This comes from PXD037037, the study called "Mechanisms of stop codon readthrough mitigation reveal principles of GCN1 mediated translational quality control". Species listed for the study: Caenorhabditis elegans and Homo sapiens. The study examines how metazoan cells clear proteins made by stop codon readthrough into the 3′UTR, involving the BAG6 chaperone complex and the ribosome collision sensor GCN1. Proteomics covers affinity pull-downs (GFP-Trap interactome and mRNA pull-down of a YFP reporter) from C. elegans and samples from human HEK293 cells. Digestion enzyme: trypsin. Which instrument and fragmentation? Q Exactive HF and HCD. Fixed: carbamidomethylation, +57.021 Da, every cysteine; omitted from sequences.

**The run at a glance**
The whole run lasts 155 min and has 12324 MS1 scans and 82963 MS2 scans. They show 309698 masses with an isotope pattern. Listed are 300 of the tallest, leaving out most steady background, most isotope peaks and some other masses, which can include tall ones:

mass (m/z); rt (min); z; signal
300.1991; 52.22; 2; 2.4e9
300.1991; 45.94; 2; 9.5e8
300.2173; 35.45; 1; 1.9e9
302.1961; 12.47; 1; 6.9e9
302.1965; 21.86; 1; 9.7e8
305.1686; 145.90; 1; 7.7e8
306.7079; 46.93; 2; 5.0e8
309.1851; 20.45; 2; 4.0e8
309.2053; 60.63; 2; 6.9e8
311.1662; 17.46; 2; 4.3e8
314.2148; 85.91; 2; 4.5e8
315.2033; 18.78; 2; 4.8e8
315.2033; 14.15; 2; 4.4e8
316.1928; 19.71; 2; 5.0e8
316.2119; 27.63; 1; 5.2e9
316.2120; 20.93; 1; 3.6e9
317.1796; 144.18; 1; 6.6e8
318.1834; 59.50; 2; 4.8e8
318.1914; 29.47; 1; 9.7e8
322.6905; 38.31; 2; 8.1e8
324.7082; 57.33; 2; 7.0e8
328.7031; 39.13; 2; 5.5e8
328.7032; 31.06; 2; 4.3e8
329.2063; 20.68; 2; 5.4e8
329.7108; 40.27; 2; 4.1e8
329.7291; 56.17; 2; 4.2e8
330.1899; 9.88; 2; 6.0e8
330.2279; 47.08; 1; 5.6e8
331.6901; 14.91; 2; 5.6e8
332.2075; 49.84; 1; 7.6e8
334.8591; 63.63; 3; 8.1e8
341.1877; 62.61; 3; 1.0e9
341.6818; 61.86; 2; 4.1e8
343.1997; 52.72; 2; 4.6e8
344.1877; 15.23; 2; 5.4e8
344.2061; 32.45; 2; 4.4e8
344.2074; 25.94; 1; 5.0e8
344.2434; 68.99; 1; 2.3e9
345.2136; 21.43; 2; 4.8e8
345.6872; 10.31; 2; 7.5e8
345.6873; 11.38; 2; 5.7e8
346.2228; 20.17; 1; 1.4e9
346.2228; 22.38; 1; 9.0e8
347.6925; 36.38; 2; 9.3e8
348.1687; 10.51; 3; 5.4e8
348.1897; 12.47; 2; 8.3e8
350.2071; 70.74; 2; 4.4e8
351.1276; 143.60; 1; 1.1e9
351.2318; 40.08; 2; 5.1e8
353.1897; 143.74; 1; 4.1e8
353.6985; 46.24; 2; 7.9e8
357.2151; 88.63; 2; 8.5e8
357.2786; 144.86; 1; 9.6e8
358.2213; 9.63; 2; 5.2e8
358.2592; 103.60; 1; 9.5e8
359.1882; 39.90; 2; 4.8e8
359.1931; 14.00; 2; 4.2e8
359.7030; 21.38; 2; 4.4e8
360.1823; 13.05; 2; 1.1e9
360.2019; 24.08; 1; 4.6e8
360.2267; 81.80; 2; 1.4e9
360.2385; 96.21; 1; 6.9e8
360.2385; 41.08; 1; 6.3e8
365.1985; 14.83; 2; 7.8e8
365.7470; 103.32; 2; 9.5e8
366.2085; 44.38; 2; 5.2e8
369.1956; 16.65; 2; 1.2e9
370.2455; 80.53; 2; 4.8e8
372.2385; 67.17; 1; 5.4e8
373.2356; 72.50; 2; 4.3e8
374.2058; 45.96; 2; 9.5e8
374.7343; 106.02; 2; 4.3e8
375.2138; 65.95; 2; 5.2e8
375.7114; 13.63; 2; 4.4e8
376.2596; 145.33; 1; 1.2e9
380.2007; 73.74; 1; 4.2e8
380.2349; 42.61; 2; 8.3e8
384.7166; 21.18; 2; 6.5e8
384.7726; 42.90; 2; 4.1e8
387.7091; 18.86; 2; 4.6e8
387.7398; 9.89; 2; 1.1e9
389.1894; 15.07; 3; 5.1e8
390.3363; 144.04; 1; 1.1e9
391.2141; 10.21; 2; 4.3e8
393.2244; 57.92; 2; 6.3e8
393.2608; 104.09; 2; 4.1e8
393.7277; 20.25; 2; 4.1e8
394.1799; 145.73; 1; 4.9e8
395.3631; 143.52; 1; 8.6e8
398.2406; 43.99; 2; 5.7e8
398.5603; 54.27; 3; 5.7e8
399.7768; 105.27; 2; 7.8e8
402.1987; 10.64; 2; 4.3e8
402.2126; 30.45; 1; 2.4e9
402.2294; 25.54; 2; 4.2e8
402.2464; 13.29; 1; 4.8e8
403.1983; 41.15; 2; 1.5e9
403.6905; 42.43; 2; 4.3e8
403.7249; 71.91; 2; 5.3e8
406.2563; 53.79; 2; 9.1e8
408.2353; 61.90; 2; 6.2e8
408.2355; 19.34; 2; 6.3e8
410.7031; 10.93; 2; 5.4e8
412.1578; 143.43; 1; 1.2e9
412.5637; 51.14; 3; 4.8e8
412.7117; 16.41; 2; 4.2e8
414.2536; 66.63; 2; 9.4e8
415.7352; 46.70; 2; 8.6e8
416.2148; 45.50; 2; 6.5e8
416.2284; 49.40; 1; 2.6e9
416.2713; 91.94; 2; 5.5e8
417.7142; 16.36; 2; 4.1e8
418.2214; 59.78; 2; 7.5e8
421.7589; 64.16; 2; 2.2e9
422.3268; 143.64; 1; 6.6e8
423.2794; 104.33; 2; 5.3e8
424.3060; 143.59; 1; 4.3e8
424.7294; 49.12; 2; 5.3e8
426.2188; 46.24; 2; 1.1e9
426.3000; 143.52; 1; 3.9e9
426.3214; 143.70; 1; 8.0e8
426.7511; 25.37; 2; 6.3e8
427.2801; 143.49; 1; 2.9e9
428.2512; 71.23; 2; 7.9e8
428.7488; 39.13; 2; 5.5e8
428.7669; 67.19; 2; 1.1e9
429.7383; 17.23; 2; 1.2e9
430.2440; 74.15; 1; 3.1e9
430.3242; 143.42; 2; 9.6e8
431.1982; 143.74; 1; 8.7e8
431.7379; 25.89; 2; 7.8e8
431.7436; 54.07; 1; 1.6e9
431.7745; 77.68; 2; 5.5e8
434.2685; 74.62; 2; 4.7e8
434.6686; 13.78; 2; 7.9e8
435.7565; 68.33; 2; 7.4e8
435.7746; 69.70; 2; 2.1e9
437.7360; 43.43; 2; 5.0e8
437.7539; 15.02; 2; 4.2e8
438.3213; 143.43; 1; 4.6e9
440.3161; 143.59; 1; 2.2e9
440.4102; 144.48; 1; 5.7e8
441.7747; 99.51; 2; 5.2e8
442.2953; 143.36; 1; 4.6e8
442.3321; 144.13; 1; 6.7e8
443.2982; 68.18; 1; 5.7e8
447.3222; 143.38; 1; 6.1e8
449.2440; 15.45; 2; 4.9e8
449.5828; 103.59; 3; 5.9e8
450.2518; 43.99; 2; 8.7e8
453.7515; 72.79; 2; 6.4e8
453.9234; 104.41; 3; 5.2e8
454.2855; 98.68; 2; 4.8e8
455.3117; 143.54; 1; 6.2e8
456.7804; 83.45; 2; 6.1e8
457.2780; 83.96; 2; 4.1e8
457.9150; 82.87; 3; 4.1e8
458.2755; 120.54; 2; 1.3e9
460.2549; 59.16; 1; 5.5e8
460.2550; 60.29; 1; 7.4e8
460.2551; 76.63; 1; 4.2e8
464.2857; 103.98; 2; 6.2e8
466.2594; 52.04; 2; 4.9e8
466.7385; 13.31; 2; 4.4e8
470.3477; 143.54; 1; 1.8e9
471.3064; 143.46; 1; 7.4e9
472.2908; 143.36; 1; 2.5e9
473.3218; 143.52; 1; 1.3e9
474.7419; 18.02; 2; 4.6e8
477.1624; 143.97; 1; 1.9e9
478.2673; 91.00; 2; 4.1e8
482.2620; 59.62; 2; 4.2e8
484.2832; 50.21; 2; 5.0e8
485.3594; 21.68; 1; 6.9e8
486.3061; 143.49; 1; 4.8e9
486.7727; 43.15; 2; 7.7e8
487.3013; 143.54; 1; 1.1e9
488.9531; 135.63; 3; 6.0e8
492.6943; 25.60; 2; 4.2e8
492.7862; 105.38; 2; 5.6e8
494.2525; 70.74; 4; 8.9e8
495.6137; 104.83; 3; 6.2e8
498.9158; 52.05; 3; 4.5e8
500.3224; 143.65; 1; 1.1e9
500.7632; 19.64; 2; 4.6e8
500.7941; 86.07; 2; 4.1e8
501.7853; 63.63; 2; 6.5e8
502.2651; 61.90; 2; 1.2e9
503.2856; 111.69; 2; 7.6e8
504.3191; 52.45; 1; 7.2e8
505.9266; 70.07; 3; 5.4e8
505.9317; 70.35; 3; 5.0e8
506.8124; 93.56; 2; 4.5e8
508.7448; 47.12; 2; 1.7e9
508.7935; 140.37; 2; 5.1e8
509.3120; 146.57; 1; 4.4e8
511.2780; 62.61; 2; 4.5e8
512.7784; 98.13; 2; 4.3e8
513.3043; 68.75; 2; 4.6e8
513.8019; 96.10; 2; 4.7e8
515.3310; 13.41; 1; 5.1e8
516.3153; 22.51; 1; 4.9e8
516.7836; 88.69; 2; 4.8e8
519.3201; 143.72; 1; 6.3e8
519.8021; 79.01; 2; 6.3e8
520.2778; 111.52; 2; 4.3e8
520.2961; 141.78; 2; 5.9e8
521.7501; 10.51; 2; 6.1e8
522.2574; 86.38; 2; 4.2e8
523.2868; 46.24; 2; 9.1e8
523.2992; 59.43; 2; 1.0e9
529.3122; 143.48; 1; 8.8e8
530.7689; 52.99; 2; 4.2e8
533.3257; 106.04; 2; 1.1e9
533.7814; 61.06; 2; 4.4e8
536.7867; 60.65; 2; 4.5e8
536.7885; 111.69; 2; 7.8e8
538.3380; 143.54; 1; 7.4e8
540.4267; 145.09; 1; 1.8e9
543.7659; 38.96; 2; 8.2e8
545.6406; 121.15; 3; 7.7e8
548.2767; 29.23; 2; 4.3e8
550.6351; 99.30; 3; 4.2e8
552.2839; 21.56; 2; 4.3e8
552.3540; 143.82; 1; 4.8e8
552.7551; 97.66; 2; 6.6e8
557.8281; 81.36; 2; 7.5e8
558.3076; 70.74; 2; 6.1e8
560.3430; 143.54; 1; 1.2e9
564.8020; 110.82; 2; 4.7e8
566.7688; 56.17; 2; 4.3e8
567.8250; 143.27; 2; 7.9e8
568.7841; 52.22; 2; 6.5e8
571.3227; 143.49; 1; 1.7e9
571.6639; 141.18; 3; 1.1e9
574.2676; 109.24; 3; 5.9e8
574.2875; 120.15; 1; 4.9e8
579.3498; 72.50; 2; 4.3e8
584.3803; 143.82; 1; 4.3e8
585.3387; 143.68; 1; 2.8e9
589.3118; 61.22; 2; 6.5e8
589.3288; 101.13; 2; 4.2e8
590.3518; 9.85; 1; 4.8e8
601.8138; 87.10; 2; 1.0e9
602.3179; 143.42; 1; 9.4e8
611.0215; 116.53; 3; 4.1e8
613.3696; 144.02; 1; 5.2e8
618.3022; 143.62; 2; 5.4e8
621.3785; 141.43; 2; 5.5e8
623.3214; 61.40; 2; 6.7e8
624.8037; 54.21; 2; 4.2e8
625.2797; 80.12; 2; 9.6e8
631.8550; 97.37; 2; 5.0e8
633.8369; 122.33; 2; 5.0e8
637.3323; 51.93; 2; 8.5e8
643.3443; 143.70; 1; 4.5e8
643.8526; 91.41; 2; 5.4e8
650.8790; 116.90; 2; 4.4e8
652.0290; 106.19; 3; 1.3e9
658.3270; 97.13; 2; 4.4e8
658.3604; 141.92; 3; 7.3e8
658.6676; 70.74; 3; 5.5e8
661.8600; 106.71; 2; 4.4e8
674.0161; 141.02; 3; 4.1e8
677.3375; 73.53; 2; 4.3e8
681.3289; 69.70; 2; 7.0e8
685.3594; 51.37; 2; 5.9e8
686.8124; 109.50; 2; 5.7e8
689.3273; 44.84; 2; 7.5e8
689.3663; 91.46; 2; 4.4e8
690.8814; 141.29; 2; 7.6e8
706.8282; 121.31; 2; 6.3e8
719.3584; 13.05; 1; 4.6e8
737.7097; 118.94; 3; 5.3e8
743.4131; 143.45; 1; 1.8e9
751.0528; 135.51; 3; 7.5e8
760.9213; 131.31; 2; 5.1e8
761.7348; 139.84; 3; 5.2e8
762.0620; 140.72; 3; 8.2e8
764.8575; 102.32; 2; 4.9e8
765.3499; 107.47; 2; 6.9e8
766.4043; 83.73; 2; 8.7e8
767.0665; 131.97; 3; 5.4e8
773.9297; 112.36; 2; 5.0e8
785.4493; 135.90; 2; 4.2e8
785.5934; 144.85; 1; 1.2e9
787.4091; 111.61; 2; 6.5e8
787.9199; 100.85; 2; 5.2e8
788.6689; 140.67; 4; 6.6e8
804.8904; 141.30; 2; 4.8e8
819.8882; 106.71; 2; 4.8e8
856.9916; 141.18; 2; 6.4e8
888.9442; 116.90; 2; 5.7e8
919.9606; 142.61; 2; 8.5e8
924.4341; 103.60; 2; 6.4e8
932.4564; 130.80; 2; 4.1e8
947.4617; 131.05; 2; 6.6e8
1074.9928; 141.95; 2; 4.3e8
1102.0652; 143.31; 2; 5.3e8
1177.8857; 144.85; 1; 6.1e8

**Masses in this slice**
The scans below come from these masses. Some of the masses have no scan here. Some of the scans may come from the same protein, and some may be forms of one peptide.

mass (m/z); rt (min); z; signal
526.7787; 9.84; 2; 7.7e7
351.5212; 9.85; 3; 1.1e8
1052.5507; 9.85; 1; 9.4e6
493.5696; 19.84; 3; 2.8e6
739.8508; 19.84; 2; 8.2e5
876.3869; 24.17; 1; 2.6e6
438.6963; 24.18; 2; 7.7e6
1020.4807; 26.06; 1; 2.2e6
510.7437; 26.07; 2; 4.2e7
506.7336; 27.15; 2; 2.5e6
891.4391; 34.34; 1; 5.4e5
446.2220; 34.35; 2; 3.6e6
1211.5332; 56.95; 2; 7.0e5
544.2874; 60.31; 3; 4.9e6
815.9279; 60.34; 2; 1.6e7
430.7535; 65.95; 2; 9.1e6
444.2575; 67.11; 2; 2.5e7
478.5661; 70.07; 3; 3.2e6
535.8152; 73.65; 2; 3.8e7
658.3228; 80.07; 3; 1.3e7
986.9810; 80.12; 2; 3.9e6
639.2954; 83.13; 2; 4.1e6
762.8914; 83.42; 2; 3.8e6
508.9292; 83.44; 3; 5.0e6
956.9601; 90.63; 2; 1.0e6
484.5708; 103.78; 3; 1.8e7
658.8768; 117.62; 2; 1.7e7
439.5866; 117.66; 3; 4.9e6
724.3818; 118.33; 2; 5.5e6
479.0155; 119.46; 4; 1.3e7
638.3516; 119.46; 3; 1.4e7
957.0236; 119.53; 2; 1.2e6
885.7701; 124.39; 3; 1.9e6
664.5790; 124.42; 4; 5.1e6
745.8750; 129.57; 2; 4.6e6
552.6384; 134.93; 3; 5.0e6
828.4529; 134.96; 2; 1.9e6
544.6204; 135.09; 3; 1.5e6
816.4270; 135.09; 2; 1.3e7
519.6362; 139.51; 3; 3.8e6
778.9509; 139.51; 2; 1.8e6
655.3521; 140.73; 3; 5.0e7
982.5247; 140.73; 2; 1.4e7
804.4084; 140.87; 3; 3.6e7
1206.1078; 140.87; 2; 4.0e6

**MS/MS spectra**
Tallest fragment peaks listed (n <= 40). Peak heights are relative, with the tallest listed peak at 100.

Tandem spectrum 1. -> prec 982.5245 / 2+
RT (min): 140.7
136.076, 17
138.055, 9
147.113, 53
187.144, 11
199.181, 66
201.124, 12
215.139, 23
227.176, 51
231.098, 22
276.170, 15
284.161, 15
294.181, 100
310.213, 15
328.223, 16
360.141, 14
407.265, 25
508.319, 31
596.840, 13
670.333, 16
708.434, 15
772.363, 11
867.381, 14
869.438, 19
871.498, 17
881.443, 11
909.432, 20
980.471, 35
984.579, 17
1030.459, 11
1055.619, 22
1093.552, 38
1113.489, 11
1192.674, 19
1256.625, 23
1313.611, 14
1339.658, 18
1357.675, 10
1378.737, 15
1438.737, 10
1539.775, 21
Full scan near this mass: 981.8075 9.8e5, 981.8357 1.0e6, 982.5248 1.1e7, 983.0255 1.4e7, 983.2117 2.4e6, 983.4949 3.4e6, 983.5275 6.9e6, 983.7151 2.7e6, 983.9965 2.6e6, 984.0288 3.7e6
Assignment: LLTEEGEHALYTVTLFK - 99%
Identified fragments:
136.076: imm(Y)
147.113: y1
187.144: internal-LT-CO
199.181: a2
201.124: internal-TV
215.139: internal-LT
227.176: b2
231.098: internal-TE
276.170: y2-H2O
294.181: y2
310.213: b3-H2O
328.223: b3
360.141: internal-TEE
407.265: y3
508.319: y4
596.840: y10++
670.333: b12-H2O++
708.434: y6
869.438: y15++
871.498: y7
881.443: a8
909.432: b8
980.471: b9
984.579: y8
1055.619: y9
1093.552: b10
1192.674: y10
1256.625: b11
1339.658: b12-H2O
1357.675: b12
1378.737: y12
1539.775: b14-H2O

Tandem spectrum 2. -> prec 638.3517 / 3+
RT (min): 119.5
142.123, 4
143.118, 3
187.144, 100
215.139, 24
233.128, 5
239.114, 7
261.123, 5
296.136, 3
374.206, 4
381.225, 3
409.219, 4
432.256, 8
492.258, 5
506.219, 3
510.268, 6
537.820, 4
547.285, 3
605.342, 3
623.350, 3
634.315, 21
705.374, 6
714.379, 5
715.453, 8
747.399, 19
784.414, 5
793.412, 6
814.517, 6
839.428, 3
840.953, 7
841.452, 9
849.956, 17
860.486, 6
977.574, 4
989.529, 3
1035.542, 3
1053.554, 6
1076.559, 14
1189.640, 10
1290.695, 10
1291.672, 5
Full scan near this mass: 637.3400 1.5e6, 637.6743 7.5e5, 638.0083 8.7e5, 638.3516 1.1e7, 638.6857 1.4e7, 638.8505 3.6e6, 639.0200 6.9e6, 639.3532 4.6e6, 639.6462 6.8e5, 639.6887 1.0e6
Assignment: TILGTHTLSEILSDREK - 99%
Identified fragments:
187.144: a2
215.139: b2
239.114: internal-TH
296.136: internal-GTH
374.206: y6++
409.219: internal-LGTH
432.256: y3
547.285: y4
605.342: b6-H2O
623.350: b6
634.315: y5
705.374: y12-H2O++
714.379: y12++
747.399: y6
784.414: y14-H2O++
793.412: y14++
840.953: y15-H2O++
841.452: y15-NH3++
849.956: y15++
860.486: y7
989.529: y8
1035.542: b10-H2O
1053.554: b10
1076.559: y9
1189.640: y10
1290.695: y11

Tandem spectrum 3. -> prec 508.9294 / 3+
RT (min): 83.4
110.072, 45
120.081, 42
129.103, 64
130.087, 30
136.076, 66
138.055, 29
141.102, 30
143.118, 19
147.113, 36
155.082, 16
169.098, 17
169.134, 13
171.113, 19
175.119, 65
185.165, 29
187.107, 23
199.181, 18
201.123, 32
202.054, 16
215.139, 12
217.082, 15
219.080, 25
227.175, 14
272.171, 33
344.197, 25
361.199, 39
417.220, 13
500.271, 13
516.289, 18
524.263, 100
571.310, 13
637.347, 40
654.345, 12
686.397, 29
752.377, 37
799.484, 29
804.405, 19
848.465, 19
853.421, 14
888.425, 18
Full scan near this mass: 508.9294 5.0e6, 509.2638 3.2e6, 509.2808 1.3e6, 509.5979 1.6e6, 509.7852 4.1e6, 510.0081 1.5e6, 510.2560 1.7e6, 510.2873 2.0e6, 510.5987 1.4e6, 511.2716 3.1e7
Assignment: KIEEATTDIYWR - 99%
Identified fragments:
136.076: imm(Y)
175.119: y1
361.199: y2
500.271: b4
524.263: y3
571.310: b5
637.347: y4
654.345: b6-H2O
752.377: y5
853.421: y6
888.425: b8

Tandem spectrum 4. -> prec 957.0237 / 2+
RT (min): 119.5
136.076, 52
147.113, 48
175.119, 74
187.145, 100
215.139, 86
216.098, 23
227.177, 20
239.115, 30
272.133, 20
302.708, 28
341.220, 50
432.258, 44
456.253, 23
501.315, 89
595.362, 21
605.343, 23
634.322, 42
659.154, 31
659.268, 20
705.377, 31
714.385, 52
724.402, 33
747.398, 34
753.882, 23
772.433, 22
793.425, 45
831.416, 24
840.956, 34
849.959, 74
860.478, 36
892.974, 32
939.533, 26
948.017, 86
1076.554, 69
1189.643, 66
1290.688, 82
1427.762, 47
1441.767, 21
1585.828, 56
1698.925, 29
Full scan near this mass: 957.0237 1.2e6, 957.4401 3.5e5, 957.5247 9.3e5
Same neutral mass as scan 2, in a different charge state and at about the same time. Shared peaks include that scan's y6, y7, y9, y10, y11, y12++, y14++ and y15++.
Assignment: TILGTHTLSEILSDREK - 99%
Identified fragments:
147.113: y1
187.145: a2
215.139: b2
227.177: internal-IL
239.115: internal-TH
432.258: y3
605.343: b6-H2O
634.322: y5
705.377: y12-H2O++
714.385: y12++
724.402: b7
747.398: y6
793.425: y14++
840.956: y15-H2O++
849.959: y15++
860.478: y7
948.017: precursor-H2O++
1076.554: y9
1189.643: y10
1290.688: y11
1427.762: y12
1585.828: y14
1698.925: y15

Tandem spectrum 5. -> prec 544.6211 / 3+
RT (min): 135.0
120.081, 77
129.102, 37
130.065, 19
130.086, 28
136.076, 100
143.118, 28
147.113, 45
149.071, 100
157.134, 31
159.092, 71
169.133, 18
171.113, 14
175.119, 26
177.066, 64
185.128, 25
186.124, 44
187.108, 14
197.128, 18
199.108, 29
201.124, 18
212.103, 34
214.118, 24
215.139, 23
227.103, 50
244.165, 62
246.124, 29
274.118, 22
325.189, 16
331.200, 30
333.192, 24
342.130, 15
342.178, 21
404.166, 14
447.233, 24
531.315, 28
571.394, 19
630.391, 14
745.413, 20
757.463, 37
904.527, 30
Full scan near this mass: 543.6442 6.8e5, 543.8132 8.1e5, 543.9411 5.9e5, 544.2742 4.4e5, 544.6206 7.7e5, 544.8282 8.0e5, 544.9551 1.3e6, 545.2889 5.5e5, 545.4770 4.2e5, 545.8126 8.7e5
Assignment: NVQPVWYDVSLSPK - 99%
Identified fragments:
129.102: y1-H2O
130.086: y1-NH3
136.076: imm(Y)
147.113: y1
159.092: imm(W)
186.124: a2
214.118: b2
244.165: y2
325.189: internal-VQP
331.200: y3
342.178: b3
531.315: y5
630.391: y6
745.413: y7

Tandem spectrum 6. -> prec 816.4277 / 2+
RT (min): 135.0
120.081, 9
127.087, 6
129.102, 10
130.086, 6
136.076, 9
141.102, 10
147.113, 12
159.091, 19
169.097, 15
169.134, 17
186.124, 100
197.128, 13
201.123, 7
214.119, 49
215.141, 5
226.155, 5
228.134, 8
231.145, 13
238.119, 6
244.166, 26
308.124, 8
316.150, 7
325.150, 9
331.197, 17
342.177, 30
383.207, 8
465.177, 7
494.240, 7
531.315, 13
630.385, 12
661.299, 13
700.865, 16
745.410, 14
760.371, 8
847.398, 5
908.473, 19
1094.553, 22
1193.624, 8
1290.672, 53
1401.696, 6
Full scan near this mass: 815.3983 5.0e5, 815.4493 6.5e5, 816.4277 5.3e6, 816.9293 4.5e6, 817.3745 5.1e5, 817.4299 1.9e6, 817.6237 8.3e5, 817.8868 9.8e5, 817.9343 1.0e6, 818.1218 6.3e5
The same neutral mass as scan 5, at another charge and at about the same time. Shared peaks include scan 5's b2, b3, y1, y2, y3, y5, y6 and y7.
Assignment: NVQPVWYDVSLSPK - 99%
Identified fragments:
129.102: y1-H2O
130.086: y1-NH3
136.076: imm(Y)
147.113: y1
159.091: imm(W)
169.134: internal-PV-CO
186.124: a2
197.128: internal-PV
201.123: internal-SL
214.119: b2
226.155: y2-H2O
228.134: internal-VQ
244.166: y2
325.150: b3-NH3
331.197: y3
342.177: b3
383.207: internal-PVW
465.177: internal-WYD
531.315: y5
630.385: y6
661.299: internal-PVWYD
700.865: y12-H2O++
745.410: y7
760.371: internal-PVWYDV
908.473: y8
1094.553: y9
1193.624: y10
1290.672: y11
1401.696: y12-NH3

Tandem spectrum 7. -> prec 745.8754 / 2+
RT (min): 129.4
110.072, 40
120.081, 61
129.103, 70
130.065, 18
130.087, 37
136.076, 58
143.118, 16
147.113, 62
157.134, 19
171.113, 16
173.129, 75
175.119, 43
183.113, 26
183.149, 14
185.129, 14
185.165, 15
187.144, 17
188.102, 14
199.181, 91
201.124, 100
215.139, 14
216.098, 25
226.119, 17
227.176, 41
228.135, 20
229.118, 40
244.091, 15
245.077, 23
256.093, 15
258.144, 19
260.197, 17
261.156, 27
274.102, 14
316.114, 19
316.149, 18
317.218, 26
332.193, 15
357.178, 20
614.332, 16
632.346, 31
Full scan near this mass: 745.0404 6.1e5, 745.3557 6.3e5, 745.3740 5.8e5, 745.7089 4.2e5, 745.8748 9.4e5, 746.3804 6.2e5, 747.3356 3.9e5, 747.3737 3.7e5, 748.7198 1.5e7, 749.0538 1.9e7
Assignment: ISLDEATEPW[Dioxidation]GIK - 40%
Identified fragments:
129.103: y1-H2O
130.087: y1-NH3
147.113: y1
173.129: a2
183.113: b2-H2O
201.124: b2
260.197: y2
316.114: internal-DEA
316.149: internal-SLD
317.218: y3
632.346: y5

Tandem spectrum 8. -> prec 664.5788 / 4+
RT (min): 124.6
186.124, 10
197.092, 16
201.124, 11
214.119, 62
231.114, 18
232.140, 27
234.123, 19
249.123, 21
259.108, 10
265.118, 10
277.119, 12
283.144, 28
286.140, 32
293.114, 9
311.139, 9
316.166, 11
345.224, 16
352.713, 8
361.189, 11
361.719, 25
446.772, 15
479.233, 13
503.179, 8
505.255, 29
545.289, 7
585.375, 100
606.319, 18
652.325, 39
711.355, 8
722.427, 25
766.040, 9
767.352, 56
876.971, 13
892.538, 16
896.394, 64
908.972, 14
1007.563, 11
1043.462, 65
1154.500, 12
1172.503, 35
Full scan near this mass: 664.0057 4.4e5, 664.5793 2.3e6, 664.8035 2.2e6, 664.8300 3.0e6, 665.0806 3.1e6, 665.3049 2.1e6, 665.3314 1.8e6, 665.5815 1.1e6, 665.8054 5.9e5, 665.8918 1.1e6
Assignment: VNFYEGEPSHDIM[Oxidation]IDGIHPTIVR - 90%
Identified fragments:
186.124: a2
197.092: b2-NH3
214.119: b2
352.713: y6-H2O++
361.189: b3
361.719: y6++
446.772: y8++
585.375: y5
606.319: y16+++
711.355: y19+++
722.427: y6
876.971: y16-CH4SO++
892.538: y8
908.972: y16++
1007.563: y9
Probable second peptide in the scan: GVEFEDFCLGR, charge 2, m/z 664.80; its peaks: y2 232.140, b3 286.140, y3 345.224, y4 505.255, y5 652.325, y6 767.352, y7 896.394, y8 1043.462, y9 1172.503

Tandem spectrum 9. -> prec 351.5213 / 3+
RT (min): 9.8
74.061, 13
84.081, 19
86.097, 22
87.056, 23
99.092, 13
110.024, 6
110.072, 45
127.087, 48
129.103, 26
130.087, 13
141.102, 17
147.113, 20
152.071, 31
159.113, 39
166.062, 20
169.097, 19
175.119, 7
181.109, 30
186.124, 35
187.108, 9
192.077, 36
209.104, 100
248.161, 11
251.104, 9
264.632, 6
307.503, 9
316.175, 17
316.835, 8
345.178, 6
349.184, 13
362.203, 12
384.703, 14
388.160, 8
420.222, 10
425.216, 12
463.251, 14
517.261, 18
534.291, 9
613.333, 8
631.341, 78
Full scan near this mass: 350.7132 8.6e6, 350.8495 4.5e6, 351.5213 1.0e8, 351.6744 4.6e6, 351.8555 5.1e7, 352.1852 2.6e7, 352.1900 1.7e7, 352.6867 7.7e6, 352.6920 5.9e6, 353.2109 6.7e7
Assignment: NVAHPATNTK - 99%
Identified fragments:
74.061: y1++
84.081: imm(K-NH3)
87.056: a1
110.072: imm(H)
129.103: y1-H2O
130.087: y1-NH3
141.102: internal-PA-CO
147.113: y1
169.097: internal-PA
181.109: internal-AH-CO
186.124: a2
209.104: internal-AH
248.161: y2
316.175: y6++
345.178: y3-NH3
362.203: y3
384.703: y7++
420.222: y8++
463.251: y4
517.261: y5-NH3
534.291: y5
613.333: y6-H2O
631.341: y6

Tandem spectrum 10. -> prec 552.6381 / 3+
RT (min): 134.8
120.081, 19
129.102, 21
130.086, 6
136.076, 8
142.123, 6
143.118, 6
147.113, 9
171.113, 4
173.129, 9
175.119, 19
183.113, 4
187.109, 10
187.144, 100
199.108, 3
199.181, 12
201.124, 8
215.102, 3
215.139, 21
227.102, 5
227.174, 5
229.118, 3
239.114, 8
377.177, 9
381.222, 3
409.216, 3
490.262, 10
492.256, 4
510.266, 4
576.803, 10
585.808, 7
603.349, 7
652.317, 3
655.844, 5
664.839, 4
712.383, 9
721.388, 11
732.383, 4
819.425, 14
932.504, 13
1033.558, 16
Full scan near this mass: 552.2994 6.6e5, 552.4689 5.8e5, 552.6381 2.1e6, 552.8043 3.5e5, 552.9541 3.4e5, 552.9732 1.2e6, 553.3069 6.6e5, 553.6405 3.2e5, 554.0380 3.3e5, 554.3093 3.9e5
Relative to scan 4, the neutral mass is about 257.14 Da lighter. The peaks in common include scan 4's b2. Moved by the same mass: scan 4's y3 to 175.119 (y1 here), y5 to 377.177 (y3 here), y6 to 490.262 (y4 here), y7 to 603.349 (y5 here), y9 to 819.425 (y7 here).
Assignment: TILGTHTLSEILSDR - 99%
Identified fragments:
143.118: internal-LG-CO
171.113: internal-LG
173.129: internal-LS-CO
175.119: y1
183.113: internal-LS-H2O
187.144: a2
199.181: internal-IL-CO
201.124: internal-LS
215.139: b2
227.174: internal-IL
239.114: internal-TH
377.177: y3
490.262: y4
576.803: y10-H2O++
585.808: y10++
603.349: y5
655.844: y12-H2O++
664.839: y12++
712.383: y13-H2O++
721.388: y13++
732.383: y6
819.425: y7
932.504: y8
1033.558: y9

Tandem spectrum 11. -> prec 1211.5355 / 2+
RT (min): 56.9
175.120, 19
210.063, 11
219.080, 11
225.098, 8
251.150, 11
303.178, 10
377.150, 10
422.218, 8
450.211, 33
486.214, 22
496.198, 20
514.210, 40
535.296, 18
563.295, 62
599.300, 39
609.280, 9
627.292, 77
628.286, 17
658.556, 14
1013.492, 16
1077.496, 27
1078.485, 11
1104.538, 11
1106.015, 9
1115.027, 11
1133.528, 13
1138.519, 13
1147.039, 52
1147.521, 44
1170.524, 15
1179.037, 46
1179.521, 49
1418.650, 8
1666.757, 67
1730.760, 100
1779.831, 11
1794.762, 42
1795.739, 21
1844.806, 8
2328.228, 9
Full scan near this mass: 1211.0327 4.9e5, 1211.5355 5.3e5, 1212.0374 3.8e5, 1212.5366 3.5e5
Assignment: none found

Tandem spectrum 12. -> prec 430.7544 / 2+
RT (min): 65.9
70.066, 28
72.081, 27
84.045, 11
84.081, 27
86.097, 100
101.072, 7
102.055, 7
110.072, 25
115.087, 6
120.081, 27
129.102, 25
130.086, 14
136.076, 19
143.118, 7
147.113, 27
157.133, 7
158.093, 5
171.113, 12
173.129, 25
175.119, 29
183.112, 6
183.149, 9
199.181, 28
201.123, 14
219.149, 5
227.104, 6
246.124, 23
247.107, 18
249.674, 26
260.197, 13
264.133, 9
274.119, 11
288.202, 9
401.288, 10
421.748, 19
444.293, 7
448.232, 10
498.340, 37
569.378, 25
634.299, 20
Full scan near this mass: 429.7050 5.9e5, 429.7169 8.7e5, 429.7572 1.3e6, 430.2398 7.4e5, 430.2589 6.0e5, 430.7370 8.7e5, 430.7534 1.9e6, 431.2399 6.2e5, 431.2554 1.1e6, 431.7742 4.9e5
Assignment: QYAPLIR - 99%
Identified fragments:
70.066: imm(P)
84.045: imm(Q-NH3)
86.097: imm(L/I)
101.072: a1
136.076: imm(Y)
158.093: y1-NH3
175.119: y1
249.674: y4++
264.133: a2
274.119: b2-H2O
288.202: y2
401.288: y3
421.748: precursor-H2O++
498.340: y4
569.378: y5

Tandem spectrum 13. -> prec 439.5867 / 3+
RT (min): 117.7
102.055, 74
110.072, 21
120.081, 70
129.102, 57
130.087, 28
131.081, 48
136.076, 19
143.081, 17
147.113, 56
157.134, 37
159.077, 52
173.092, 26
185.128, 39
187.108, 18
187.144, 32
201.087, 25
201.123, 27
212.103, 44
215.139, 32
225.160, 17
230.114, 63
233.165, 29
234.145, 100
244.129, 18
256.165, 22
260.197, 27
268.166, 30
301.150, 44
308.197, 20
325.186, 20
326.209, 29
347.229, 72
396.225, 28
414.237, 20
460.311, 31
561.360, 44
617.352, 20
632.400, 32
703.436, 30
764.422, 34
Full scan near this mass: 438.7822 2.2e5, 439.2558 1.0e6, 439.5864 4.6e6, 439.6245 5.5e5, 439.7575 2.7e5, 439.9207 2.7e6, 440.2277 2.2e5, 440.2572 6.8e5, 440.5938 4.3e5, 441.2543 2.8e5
Assignment: ASAALAEAATIISK - 99%
Identified fragments:
102.055: imm(E)
129.102: y1-H2O
130.087: y1-NH3
131.081: a2
143.081: internal-AA
147.113: y1
157.134: internal-AL-CO
159.077: b2
173.092: internal-AT
185.128: internal-AL
187.144: internal-TI-CO
201.087: internal-AE
201.123: internal-IS
212.103: b3-H2O
215.139: internal-TI
230.114: b3
234.145: y2
244.129: internal-AAT
256.165: internal-AAL
301.150: b4
347.229: y3
396.225: b5-H2O
414.237: b5
460.311: y4
561.360: y5
632.400: y6
703.436: y7

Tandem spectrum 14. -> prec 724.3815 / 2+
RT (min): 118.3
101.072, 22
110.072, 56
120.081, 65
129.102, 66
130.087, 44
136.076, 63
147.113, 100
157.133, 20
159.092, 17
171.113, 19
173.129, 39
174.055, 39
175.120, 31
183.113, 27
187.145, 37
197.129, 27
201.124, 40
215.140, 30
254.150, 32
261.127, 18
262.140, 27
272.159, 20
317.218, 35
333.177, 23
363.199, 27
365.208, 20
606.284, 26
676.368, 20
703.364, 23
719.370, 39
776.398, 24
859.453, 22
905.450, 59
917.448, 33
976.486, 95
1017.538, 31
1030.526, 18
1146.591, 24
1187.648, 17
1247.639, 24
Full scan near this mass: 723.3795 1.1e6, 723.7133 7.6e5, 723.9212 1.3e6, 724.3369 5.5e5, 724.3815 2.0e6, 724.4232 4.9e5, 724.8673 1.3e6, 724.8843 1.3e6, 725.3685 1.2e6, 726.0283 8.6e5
Assignment: VTTGIAWLQDSTR - 99%
Identified fragments:
101.072: imm(Q)
159.092: imm(W)
173.129: a2
175.120: y1
183.113: b2-H2O
201.124: b2
254.150: internal-TGI-H2O
272.159: internal-TGI
363.199: y3
606.284: y5
719.370: y6
905.450: y7
976.486: y8
1146.591: y10
1247.639: y11
Probable second peptide in the scan: FRETIELQIGLK, charge 2, m/z 723.92; its peaks: y1 147.113, y3 317.218, b6 776.398, b8 1017.538, b10 1187.648

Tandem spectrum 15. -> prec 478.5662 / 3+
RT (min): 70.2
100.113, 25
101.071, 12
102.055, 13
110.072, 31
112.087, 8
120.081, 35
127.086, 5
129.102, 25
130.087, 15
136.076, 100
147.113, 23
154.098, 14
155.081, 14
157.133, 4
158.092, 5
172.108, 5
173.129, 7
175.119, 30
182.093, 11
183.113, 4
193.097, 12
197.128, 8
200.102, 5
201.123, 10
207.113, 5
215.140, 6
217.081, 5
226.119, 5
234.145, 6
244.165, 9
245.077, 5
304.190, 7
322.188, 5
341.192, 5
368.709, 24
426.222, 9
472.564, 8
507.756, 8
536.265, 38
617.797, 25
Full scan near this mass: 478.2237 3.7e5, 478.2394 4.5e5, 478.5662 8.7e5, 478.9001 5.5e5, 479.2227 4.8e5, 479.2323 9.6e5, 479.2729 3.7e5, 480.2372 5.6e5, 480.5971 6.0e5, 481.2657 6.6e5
Assignment: QAYGYDEYLRR - 99%
Identified fragments:
101.071: a1
102.055: imm(E)
112.087: imm(R-NH3)
136.076: imm(Y)
158.092: y1-NH3
172.108: a2
175.119: y1
182.093: b2-H2O
200.102: b2
217.081: internal-DE-CO
245.077: internal-DE
304.190: y4++
368.709: y5++
426.222: y6++
472.564: precursor-H2O+++
507.756: y7++
536.265: y8++
617.797: y9++

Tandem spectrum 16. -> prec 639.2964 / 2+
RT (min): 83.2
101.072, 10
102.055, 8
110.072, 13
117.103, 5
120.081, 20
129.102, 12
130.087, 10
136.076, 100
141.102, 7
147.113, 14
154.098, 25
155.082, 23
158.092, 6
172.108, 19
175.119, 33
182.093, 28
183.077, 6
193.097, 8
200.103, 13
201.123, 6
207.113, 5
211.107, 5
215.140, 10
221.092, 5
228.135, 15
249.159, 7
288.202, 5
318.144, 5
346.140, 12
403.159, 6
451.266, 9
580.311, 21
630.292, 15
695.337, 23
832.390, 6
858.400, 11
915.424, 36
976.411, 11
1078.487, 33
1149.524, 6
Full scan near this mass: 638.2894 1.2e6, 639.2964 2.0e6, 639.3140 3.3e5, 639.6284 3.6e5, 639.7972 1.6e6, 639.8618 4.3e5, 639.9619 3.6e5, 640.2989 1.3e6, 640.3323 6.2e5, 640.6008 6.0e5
Assignment: QAYGYDEYLR - 99%
Identified fragments:
101.072: a1
102.055: imm(E)
136.076: imm(Y)
158.092: y1-NH3
172.108: a2
175.119: y1
182.093: b2-H2O
183.077: b2-NH3
193.097: internal-YG-CO
200.103: b2
221.092: internal-YG
288.202: y2
346.140: b3-NH3
403.159: b4-NH3
451.266: y3
580.311: y4
630.292: precursor-H2O++
695.337: y5
858.400: y6
915.424: y7
1078.487: y8
1149.524: y9

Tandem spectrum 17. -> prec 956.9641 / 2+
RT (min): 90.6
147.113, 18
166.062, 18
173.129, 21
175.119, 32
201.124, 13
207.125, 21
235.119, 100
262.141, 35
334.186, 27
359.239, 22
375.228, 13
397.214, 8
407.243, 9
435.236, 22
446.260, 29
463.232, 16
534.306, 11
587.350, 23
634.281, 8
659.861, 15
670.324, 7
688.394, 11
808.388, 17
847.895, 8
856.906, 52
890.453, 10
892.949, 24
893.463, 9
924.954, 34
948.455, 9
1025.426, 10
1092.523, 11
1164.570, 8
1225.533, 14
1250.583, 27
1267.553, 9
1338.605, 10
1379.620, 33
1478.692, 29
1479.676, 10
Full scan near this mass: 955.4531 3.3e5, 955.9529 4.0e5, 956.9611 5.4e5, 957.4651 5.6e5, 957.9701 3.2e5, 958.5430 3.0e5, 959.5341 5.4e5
Assignment: SLPHVESASDSDLEAIDK - 99%
Identified fragments:
147.113: y1
173.129: a2
201.124: b2
207.125: internal-PH-CO
235.119: internal-PH
262.141: y2
334.186: internal-PHV
375.228: y3
407.243: a4
435.236: b4
446.260: y4
463.232: internal-PHVE
534.306: b5
688.394: y6
808.388: y15++
847.895: y16-H2O++
856.906: y16++
890.453: y8
948.455: precursor-NH3++
1092.523: y10
1225.533: b12
1250.583: y12
1338.605: b13
1379.620: y13
1478.692: y14

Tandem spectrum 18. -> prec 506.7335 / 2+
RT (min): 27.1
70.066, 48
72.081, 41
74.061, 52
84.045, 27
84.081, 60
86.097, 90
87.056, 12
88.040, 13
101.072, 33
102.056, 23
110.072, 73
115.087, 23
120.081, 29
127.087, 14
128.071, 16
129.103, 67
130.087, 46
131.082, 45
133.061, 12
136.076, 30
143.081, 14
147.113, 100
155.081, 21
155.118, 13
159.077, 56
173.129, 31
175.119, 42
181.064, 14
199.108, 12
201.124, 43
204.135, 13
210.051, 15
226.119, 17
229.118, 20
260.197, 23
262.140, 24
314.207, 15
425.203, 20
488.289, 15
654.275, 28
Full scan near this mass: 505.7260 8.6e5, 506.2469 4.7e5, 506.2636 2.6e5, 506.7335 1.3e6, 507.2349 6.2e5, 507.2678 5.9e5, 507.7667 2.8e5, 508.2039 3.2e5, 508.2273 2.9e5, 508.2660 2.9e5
Assignment: TGSINDYDK - 99%
Identified fragments:
74.061: a1
84.081: imm(K-NH3)
86.097: imm(L/I)
87.056: imm(N)
88.040: imm(D)
129.103: y1-H2O
130.087: y1-NH3
131.082: a2
136.076: imm(Y)
147.113: y1
159.077: b2
262.140: y2
425.203: y3
654.275: y5

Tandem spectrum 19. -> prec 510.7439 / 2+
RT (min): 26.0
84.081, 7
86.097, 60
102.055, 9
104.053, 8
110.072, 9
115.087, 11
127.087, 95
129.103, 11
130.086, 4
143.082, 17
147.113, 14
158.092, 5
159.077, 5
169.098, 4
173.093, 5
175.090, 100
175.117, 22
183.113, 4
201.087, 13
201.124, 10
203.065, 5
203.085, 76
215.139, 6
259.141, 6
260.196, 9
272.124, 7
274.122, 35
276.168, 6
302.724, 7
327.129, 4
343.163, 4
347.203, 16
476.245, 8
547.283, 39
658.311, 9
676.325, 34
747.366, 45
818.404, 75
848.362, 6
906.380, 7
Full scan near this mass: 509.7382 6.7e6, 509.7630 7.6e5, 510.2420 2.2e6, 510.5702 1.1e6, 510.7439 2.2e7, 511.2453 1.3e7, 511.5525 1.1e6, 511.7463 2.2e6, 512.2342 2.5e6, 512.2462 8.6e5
Assignment: AMAAEAEATR - 99%
Identified fragments:
102.055: imm(E)
104.053: imm(M)
115.087: internal-AA-CO
143.082: internal-AA
158.092: y1-NH3
173.093: internal-AT
175.090: a2
175.117: y1
201.087: internal-AE
203.085: b2
259.141: y2-NH3
272.124: internal-AAE
274.122: b3
276.168: y2
343.163: internal-AAEA
347.203: y3
476.245: y4
547.283: y5
658.311: y6-H2O
676.325: y6
747.366: y7
818.404: y8

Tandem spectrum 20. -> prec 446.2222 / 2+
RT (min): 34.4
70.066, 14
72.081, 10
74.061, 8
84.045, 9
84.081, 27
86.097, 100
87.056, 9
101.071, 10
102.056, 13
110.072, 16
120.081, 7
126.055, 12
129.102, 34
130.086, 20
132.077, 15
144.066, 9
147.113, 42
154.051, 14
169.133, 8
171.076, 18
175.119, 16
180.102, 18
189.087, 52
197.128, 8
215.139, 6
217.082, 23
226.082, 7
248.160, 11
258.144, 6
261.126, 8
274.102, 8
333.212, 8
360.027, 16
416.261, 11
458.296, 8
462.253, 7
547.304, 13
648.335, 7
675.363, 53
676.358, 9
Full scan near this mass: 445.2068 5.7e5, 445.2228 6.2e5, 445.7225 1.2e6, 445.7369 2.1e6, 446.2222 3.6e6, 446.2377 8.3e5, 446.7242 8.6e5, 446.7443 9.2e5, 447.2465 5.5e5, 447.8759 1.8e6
Assignment: SEGAMQLR - 99%
Identified fragments:
84.045: imm(E-H2O)
86.097: imm(L/I)
101.071: imm(Q)
102.056: imm(E)
175.119: y1
189.087: a2
217.082: b2
274.102: b3
416.261: y3
547.304: y4
675.363: y6

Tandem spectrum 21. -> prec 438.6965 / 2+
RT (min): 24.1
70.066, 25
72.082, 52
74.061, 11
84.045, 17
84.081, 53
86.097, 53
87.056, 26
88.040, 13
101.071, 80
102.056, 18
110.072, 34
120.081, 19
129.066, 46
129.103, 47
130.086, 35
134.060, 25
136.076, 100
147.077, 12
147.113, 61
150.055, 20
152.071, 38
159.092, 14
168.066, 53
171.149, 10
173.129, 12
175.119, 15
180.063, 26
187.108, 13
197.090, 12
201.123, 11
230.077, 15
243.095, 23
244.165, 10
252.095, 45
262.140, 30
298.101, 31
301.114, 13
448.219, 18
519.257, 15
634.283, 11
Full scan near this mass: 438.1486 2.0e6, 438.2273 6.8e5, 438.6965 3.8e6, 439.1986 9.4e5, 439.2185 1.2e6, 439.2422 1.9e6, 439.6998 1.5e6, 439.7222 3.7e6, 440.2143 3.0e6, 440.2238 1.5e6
Assignment: GANDAWDK - 99%
Identified fragments:
84.081: imm(K-NH3)
87.056: imm(N)
88.040: imm(D)
101.071: a2
129.066: b2
129.103: y1-H2O
130.086: y1-NH3
147.113: y1
159.092: imm(W)
262.140: y2
301.114: internal-AND
448.219: y3
519.257: y4
634.283: y5

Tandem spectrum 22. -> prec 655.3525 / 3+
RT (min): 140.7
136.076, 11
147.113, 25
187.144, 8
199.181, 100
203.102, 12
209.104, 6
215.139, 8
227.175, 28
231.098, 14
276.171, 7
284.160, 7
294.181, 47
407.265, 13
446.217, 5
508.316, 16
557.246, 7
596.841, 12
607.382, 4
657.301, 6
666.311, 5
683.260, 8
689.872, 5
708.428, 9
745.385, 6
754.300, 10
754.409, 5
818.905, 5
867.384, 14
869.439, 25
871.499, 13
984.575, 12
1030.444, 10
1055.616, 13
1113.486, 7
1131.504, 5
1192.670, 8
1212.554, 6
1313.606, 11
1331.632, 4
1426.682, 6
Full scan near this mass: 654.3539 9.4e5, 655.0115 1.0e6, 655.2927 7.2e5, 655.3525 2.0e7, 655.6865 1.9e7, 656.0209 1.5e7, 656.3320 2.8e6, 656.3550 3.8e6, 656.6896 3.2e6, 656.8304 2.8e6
The same neutral mass as scan 1, at another charge and at about the same time. Recurring here: that scan's y4, y6, y7, y8, y9, y10, y10++ and y15++.
Assignment: LLTEEGEHALYTVTLFK - 99%
Identified fragments:
136.076: imm(Y)
147.113: y1
187.144: internal-LT-CO
199.181: a2
203.102: internal-TE-CO
209.104: internal-HA
215.139: internal-LT
227.175: b2
231.098: internal-TE
276.171: y2-H2O
294.181: y2
407.265: y3
446.217: b8-H2O++
508.316: y4
596.841: y10++
607.382: y5
689.872: y12++
708.428: y6
745.385: y13-H2O++
818.905: y14++
869.439: y15++
871.499: y7
984.575: y8
1055.616: y9
1192.670: y10

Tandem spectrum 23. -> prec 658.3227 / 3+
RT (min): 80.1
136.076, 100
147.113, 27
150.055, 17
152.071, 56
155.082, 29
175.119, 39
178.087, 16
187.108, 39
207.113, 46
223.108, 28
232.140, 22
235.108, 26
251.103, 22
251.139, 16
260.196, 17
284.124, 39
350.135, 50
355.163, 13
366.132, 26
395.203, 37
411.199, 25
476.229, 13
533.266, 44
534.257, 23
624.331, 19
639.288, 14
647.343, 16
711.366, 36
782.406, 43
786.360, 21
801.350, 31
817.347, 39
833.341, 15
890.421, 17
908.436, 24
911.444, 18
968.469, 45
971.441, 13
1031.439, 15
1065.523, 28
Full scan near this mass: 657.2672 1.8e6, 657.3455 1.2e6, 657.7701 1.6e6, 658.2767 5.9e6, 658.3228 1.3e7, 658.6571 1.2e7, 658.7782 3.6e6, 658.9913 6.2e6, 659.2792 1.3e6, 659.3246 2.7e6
Assignment: KFEEISSSPGEASSNYLK - 99%
Identified fragments:
136.076: imm(Y)
147.113: y1
155.082: internal-PG
260.196: y2
284.124: internal-PGE
355.163: internal-PGEA
476.229: y9-NH3++
533.266: y10++
534.257: b4
624.331: y5
647.343: b5
711.366: y6
782.406: y7
890.421: b8-H2O
908.436: b8
911.444: y8
968.469: y9
1065.523: y10

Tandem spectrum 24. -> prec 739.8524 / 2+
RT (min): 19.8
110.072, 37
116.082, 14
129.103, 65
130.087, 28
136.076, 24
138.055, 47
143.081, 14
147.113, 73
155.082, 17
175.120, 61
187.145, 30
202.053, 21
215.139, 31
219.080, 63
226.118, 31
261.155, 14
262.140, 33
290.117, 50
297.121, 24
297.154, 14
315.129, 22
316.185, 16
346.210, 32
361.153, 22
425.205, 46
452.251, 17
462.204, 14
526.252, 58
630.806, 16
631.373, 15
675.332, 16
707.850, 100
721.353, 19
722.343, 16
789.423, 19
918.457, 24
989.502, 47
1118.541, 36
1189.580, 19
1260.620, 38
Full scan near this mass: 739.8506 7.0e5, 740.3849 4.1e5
Assignment: AM[Oxidation]AAEAEATRDAGAK - 99%
Identified fragments:
129.103: y1-H2O
130.087: y1-NH3
147.113: y1
155.082: b2-CH4SO
219.080: b2
226.118: b3-CH4SO
290.117: b3
297.154: b4-CH4SO
315.129: internal-DAGA
346.210: y4
361.153: b4
630.806: y13++
707.850: precursor-CH4SO++
789.423: y8
918.457: y9
989.502: y10
1118.541: y11
1189.580: y12
1260.620: y13

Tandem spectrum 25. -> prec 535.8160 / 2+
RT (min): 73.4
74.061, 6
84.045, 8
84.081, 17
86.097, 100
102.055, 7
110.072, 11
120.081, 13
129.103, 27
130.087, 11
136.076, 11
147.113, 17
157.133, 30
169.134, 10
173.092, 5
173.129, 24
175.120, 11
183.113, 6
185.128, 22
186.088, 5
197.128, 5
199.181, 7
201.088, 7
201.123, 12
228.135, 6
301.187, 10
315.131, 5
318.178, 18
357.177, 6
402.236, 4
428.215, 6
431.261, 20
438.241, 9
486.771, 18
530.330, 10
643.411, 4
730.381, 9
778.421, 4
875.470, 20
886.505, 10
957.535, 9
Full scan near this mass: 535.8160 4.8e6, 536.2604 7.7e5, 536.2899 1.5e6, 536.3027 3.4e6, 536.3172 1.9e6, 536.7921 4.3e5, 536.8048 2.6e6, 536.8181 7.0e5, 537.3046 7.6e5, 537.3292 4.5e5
Assignment: IAENLVIGNK - 99%
Identified fragments:
84.045: imm(E-H2O)
84.081: imm(K-NH3)
86.097: imm(L/I)
102.055: imm(E)
129.103: y1-H2O
130.087: y1-NH3
147.113: y1
157.133: a2
173.092: internal-AE-CO
185.128: b2
201.088: internal-AE
228.135: internal-NL
315.131: internal-AEN
318.178: y3
357.177: internal-ENL
428.215: b4
431.261: y4
530.330: y5
643.411: y6
886.505: y8
957.535: y9

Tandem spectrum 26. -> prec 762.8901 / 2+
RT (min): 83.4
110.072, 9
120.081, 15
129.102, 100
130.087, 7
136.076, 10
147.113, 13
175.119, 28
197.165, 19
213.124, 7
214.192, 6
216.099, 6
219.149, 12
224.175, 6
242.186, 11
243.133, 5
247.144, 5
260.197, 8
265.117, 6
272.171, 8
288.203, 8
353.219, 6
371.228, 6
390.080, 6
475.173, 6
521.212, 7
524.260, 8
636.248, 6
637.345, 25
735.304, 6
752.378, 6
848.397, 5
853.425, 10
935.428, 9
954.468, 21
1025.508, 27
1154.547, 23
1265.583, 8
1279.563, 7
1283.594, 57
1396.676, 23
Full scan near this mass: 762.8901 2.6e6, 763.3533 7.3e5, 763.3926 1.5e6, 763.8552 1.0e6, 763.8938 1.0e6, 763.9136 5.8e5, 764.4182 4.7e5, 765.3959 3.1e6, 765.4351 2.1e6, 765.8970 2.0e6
The same neutral mass as scan 3, in a different charge state and at about the same time. Recurring here: that scan's y1, y3, y4, y5 and y6.
Assignment: KIEEATTDIYWR - 99%
Identified fragments:
136.076: imm(Y)
175.119: y1
214.192: a2
224.175: b2-H2O
242.186: b2
243.133: internal-IE
353.219: b3-H2O
371.228: b3
524.260: y3
637.345: y4
752.378: y5
853.425: y6
954.468: y7
1025.508: y8
1154.547: y9
1265.583: y10-H2O
1283.594: y10
1396.676: y11

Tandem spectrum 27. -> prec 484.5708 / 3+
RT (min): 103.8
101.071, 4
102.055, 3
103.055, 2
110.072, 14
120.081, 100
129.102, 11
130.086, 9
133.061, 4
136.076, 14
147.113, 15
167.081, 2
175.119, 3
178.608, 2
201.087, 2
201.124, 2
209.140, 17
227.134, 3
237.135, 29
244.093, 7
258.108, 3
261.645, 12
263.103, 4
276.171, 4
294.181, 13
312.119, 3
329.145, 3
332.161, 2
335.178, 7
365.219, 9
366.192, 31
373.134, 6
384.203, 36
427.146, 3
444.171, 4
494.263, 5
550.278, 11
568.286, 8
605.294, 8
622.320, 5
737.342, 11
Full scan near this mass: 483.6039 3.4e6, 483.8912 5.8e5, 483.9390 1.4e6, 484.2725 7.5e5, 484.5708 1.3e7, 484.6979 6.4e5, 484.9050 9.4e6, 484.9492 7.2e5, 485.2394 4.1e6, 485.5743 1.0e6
Assignment: HVFPSFDQEAFK - 99%
Identified fragments:
101.071: imm(Q)
102.055: imm(E)
110.072: imm(H)
120.081: imm(F)
129.102: y1-H2O
130.086: y1-NH3
147.113: y1
201.087: internal-EA
209.140: a2
237.135: b2
244.093: internal-DQ
258.108: internal-QE
263.103: internal-FD
276.171: y2-H2O
294.181: y2
329.145: internal-QEA
332.161: internal-FPS
365.219: y3
366.192: b3-H2O
373.134: internal-DQE
384.203: b3
444.171: internal-DQEA
494.263: y4
550.278: b5-H2O
568.286: b5
605.294: y5-NH3
622.320: y5
737.342: y6

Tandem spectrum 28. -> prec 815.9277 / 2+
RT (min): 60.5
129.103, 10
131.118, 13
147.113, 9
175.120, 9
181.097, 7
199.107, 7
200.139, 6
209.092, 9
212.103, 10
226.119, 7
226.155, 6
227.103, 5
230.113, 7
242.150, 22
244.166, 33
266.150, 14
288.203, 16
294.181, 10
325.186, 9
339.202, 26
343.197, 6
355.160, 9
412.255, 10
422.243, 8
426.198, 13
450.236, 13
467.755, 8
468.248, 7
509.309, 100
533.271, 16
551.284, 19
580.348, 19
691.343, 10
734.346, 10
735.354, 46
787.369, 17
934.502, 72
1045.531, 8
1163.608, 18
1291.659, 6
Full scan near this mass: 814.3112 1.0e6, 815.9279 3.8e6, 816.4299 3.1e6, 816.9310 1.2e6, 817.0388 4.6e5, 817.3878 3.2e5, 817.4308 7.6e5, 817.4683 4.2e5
Assignment: EPLQTQPQEAPPAPK - 99%
Identified fragments:
129.103: y1-H2O
147.113: y1
199.107: a2
209.092: b2-H2O
212.103: internal-QT-H2O
226.119: internal-QP
226.155: y2-H2O
227.103: b2
230.113: internal-QT
242.150: internal-LQ
244.166: y2
266.150: internal-APP
325.186: internal-LQT-H2O
339.202: internal-PLQ
343.197: internal-LQT
355.160: internal-PQE
412.255: y4
426.198: internal-PQEA
450.236: b4-H2O
467.755: y9++
468.248: b4
509.309: y5
551.284: b5-H2O
580.348: y6
934.502: y9
1045.531: y10-NH3
1163.608: y11
1291.659: y12

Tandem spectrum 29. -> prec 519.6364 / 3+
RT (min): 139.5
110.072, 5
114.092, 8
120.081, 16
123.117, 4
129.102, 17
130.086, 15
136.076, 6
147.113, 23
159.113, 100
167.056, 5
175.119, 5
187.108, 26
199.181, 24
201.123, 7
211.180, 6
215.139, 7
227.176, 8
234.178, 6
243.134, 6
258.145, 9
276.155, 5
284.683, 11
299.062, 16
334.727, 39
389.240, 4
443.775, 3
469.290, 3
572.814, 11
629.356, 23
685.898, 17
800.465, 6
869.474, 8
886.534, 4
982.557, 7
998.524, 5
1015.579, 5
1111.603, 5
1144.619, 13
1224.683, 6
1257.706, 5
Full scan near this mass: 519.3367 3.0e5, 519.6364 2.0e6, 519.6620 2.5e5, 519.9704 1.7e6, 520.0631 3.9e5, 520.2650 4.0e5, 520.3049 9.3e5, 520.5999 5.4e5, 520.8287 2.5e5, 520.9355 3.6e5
Assignment: SVILEEIRVELEK - 99%
Identified fragments:
129.102: y1-H2O
130.086: y1-NH3
147.113: y1
159.113: a2
187.108: b2
199.181: internal-IL-CO
215.139: internal-LE-CO
227.176: internal-IL
243.134: internal-LE
258.145: y2-H2O
276.155: y2
389.240: y3
443.775: y7++
572.814: y9++
629.356: y10++
685.898: y11++
886.534: y7
1015.579: y8
1144.619: y9
1257.706: y10

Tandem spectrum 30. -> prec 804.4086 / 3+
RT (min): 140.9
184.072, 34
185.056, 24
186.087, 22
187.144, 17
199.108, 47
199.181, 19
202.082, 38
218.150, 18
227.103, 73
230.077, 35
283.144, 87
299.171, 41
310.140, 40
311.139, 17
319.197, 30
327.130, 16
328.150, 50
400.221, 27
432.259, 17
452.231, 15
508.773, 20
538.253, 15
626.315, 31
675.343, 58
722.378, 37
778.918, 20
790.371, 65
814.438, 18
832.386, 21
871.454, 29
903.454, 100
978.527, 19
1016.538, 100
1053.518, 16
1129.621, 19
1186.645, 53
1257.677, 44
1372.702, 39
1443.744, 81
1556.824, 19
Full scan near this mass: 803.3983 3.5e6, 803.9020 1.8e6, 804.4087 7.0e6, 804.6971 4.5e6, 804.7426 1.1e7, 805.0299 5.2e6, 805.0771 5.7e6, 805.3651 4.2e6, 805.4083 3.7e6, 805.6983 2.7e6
Assignment: NDPETLNAIADAGIILDNEREK - 99%
Identified fragments:
186.087: internal-NA
199.108: internal-PE-CO
202.082: a2
227.103: internal-PE
230.077: b2
299.171: internal-LNA
310.140: internal-PET-H2O
327.130: b3
328.150: internal-PET
400.221: internal-TLNA
432.259: y3
452.231: y7++
508.773: y8++
626.315: internal-PETLNA
675.343: y5
722.378: y13++
778.918: y14++
790.371: y6
814.438: y15++
871.454: y16++
903.454: y7
978.527: y18++
1016.538: y8
1129.621: y9
1186.645: y10
1257.677: y11
1372.702: y12
1443.744: y13
1556.824: y14

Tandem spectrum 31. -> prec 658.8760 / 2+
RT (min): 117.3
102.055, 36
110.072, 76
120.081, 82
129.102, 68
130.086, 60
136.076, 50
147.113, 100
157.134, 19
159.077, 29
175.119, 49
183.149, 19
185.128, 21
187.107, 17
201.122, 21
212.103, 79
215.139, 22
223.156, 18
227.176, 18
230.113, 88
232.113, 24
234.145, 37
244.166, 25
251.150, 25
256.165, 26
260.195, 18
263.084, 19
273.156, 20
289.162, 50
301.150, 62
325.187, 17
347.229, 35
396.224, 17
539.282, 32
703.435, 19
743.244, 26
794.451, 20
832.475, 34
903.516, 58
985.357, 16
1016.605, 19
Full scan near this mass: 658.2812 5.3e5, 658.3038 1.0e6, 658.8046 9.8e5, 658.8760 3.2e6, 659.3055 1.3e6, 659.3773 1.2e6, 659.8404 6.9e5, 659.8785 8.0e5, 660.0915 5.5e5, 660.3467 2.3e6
Same neutral mass as scan 13, at another charge and at about the same time. Shared peaks include that scan's b2, b3, b4, y1, y2, y3 and y7.
Assignment: ASAALAEAATIISK - 99%
Identified fragments:
102.055: imm(E)
129.102: y1-H2O
130.086: y1-NH3
147.113: y1
157.134: internal-AL-CO
159.077: b2
185.128: internal-AL
201.122: internal-IS
212.103: b3-H2O
215.139: internal-TI
227.176: internal-II
230.113: b3
234.145: y2
256.165: internal-AAL
273.156: a4
301.150: b4
347.229: y3
396.224: b5-H2O
703.435: y7
832.475: y8
903.516: y9
1016.605: y10

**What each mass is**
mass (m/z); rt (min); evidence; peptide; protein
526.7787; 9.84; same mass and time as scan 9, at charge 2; NVAHPATNTK; -
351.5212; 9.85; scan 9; NVAHPATNTK; -
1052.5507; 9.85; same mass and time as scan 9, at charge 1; NVAHPATNTK; -
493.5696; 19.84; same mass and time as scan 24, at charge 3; AM[Oxidation]AAEAEATRDAGAK; sto-1
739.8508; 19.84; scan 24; AM[Oxidation]AAEAEATRDAGAK; sto-1
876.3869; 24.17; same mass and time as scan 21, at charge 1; GANDAWDK; vha-11
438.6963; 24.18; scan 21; GANDAWDK; vha-11
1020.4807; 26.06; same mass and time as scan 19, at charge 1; AMAAEAEATR; sto-1 (or a close relative)
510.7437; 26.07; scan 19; AMAAEAEATR; sto-1 (or a close relative)
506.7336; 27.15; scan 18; TGSINDYDK; C18E9.5
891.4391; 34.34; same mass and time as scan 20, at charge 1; SEGAMQLR; sto-1
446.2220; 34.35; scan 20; SEGAMQLR; sto-1
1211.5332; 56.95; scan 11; unlabelled; -
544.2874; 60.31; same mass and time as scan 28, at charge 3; EPLQTQPQEAPPAPK; AC3.5
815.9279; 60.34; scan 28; EPLQTQPQEAPPAPK; AC3.5
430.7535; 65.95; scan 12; QYAPLIR; vha-11
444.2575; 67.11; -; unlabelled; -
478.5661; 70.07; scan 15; QAYGYDEYLRR; C18E9.5
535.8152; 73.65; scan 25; IAENLVIGNK; vha-11
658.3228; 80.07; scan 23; KFEEISSSPGEASSNYLK; AC3.5
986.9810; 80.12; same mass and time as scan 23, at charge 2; KFEEISSSPGEASSNYLK; AC3.5
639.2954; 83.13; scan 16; QAYGYDEYLR; C18E9.5
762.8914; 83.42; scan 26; KIEEATTDIYWR; AC3.5
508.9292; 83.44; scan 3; KIEEATTDIYWR; AC3.5
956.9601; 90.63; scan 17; SLPHVESASDSDLEAIDK; gip-1
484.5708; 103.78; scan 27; HVFPSFDQEAFK; AC3.5
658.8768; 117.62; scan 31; ASAALAEAATIISK; sto-1
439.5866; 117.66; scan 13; ASAALAEAATIISK; sto-1
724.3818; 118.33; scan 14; VTTGIAWLQDSTR; C18E9.5
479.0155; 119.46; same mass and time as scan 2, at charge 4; TILGTHTLSEILSDREK; sto-1
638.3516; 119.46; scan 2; TILGTHTLSEILSDREK; sto-1
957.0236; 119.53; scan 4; TILGTHTLSEILSDREK; sto-1
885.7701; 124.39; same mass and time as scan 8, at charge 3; VNFYEGEPSHDIM[Oxidation]IDGIHPTIVR; C18E9.5
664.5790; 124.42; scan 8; VNFYEGEPSHDIM[Oxidation]IDGIHPTIVR; C18E9.5
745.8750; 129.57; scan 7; ISLDEATEPW[Dioxidation]GIK (only a guess); sto-1, if the peptide is right
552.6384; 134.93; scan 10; TILGTHTLSEILSDR; sto-1
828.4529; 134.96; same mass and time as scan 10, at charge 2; TILGTHTLSEILSDR; sto-1
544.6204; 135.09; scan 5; NVQPVWYDVSLSPK; AC3.5
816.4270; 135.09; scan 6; NVQPVWYDVSLSPK; AC3.5
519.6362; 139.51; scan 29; SVILEEIRVELEK; mrps-26
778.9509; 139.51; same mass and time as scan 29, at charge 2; SVILEEIRVELEK; mrps-26
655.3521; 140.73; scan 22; LLTEEGEHALYTVTLFK; vha-11
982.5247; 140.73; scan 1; LLTEEGEHALYTVTLFK; vha-11
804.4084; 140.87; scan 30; NDPETLNAIADAGIILDNEREK; AC3.5
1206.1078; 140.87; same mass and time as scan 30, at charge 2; NDPETLNAIADAGIILDNEREK; AC3.5

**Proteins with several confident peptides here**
- Scans 1, 12, 21, 22 and 25: 4 peptides of V-type proton ATPase subunit C (vha-11, Q9XXU9). These scans cover residues 19-26, 89-98, 217-233 and 277-283 of its 384 residues.
- Scans 2, 4, 10, 13, 19, 20, 24 and 31: 6 peptides of Stomatin-1 (sto-1, Q19200). These scans cover residues 162-178, 215-229 and 239-260 of its 330 residues. 1 of the peptides could also come from a close relative. Scan 7 may belong here too.
- Scans 3, 5, 6, 23, 26, 27, 28 and 30: 6 peptides of Aminopeptidase-like protein AC3.5 (AC3.5, Q17405). These scans cover residues 43-57, 159-172, 338-349, 837-854, 1004-1025 and 1048-1059 of its 1090 residues.
- Scans 8, 14, 15, 16 and 18: 5 peptides of Conserved domain protein (C18E9.5, Q18091). These scans cover residues 93-114, 152-162 and 186-208 of its 266 residues.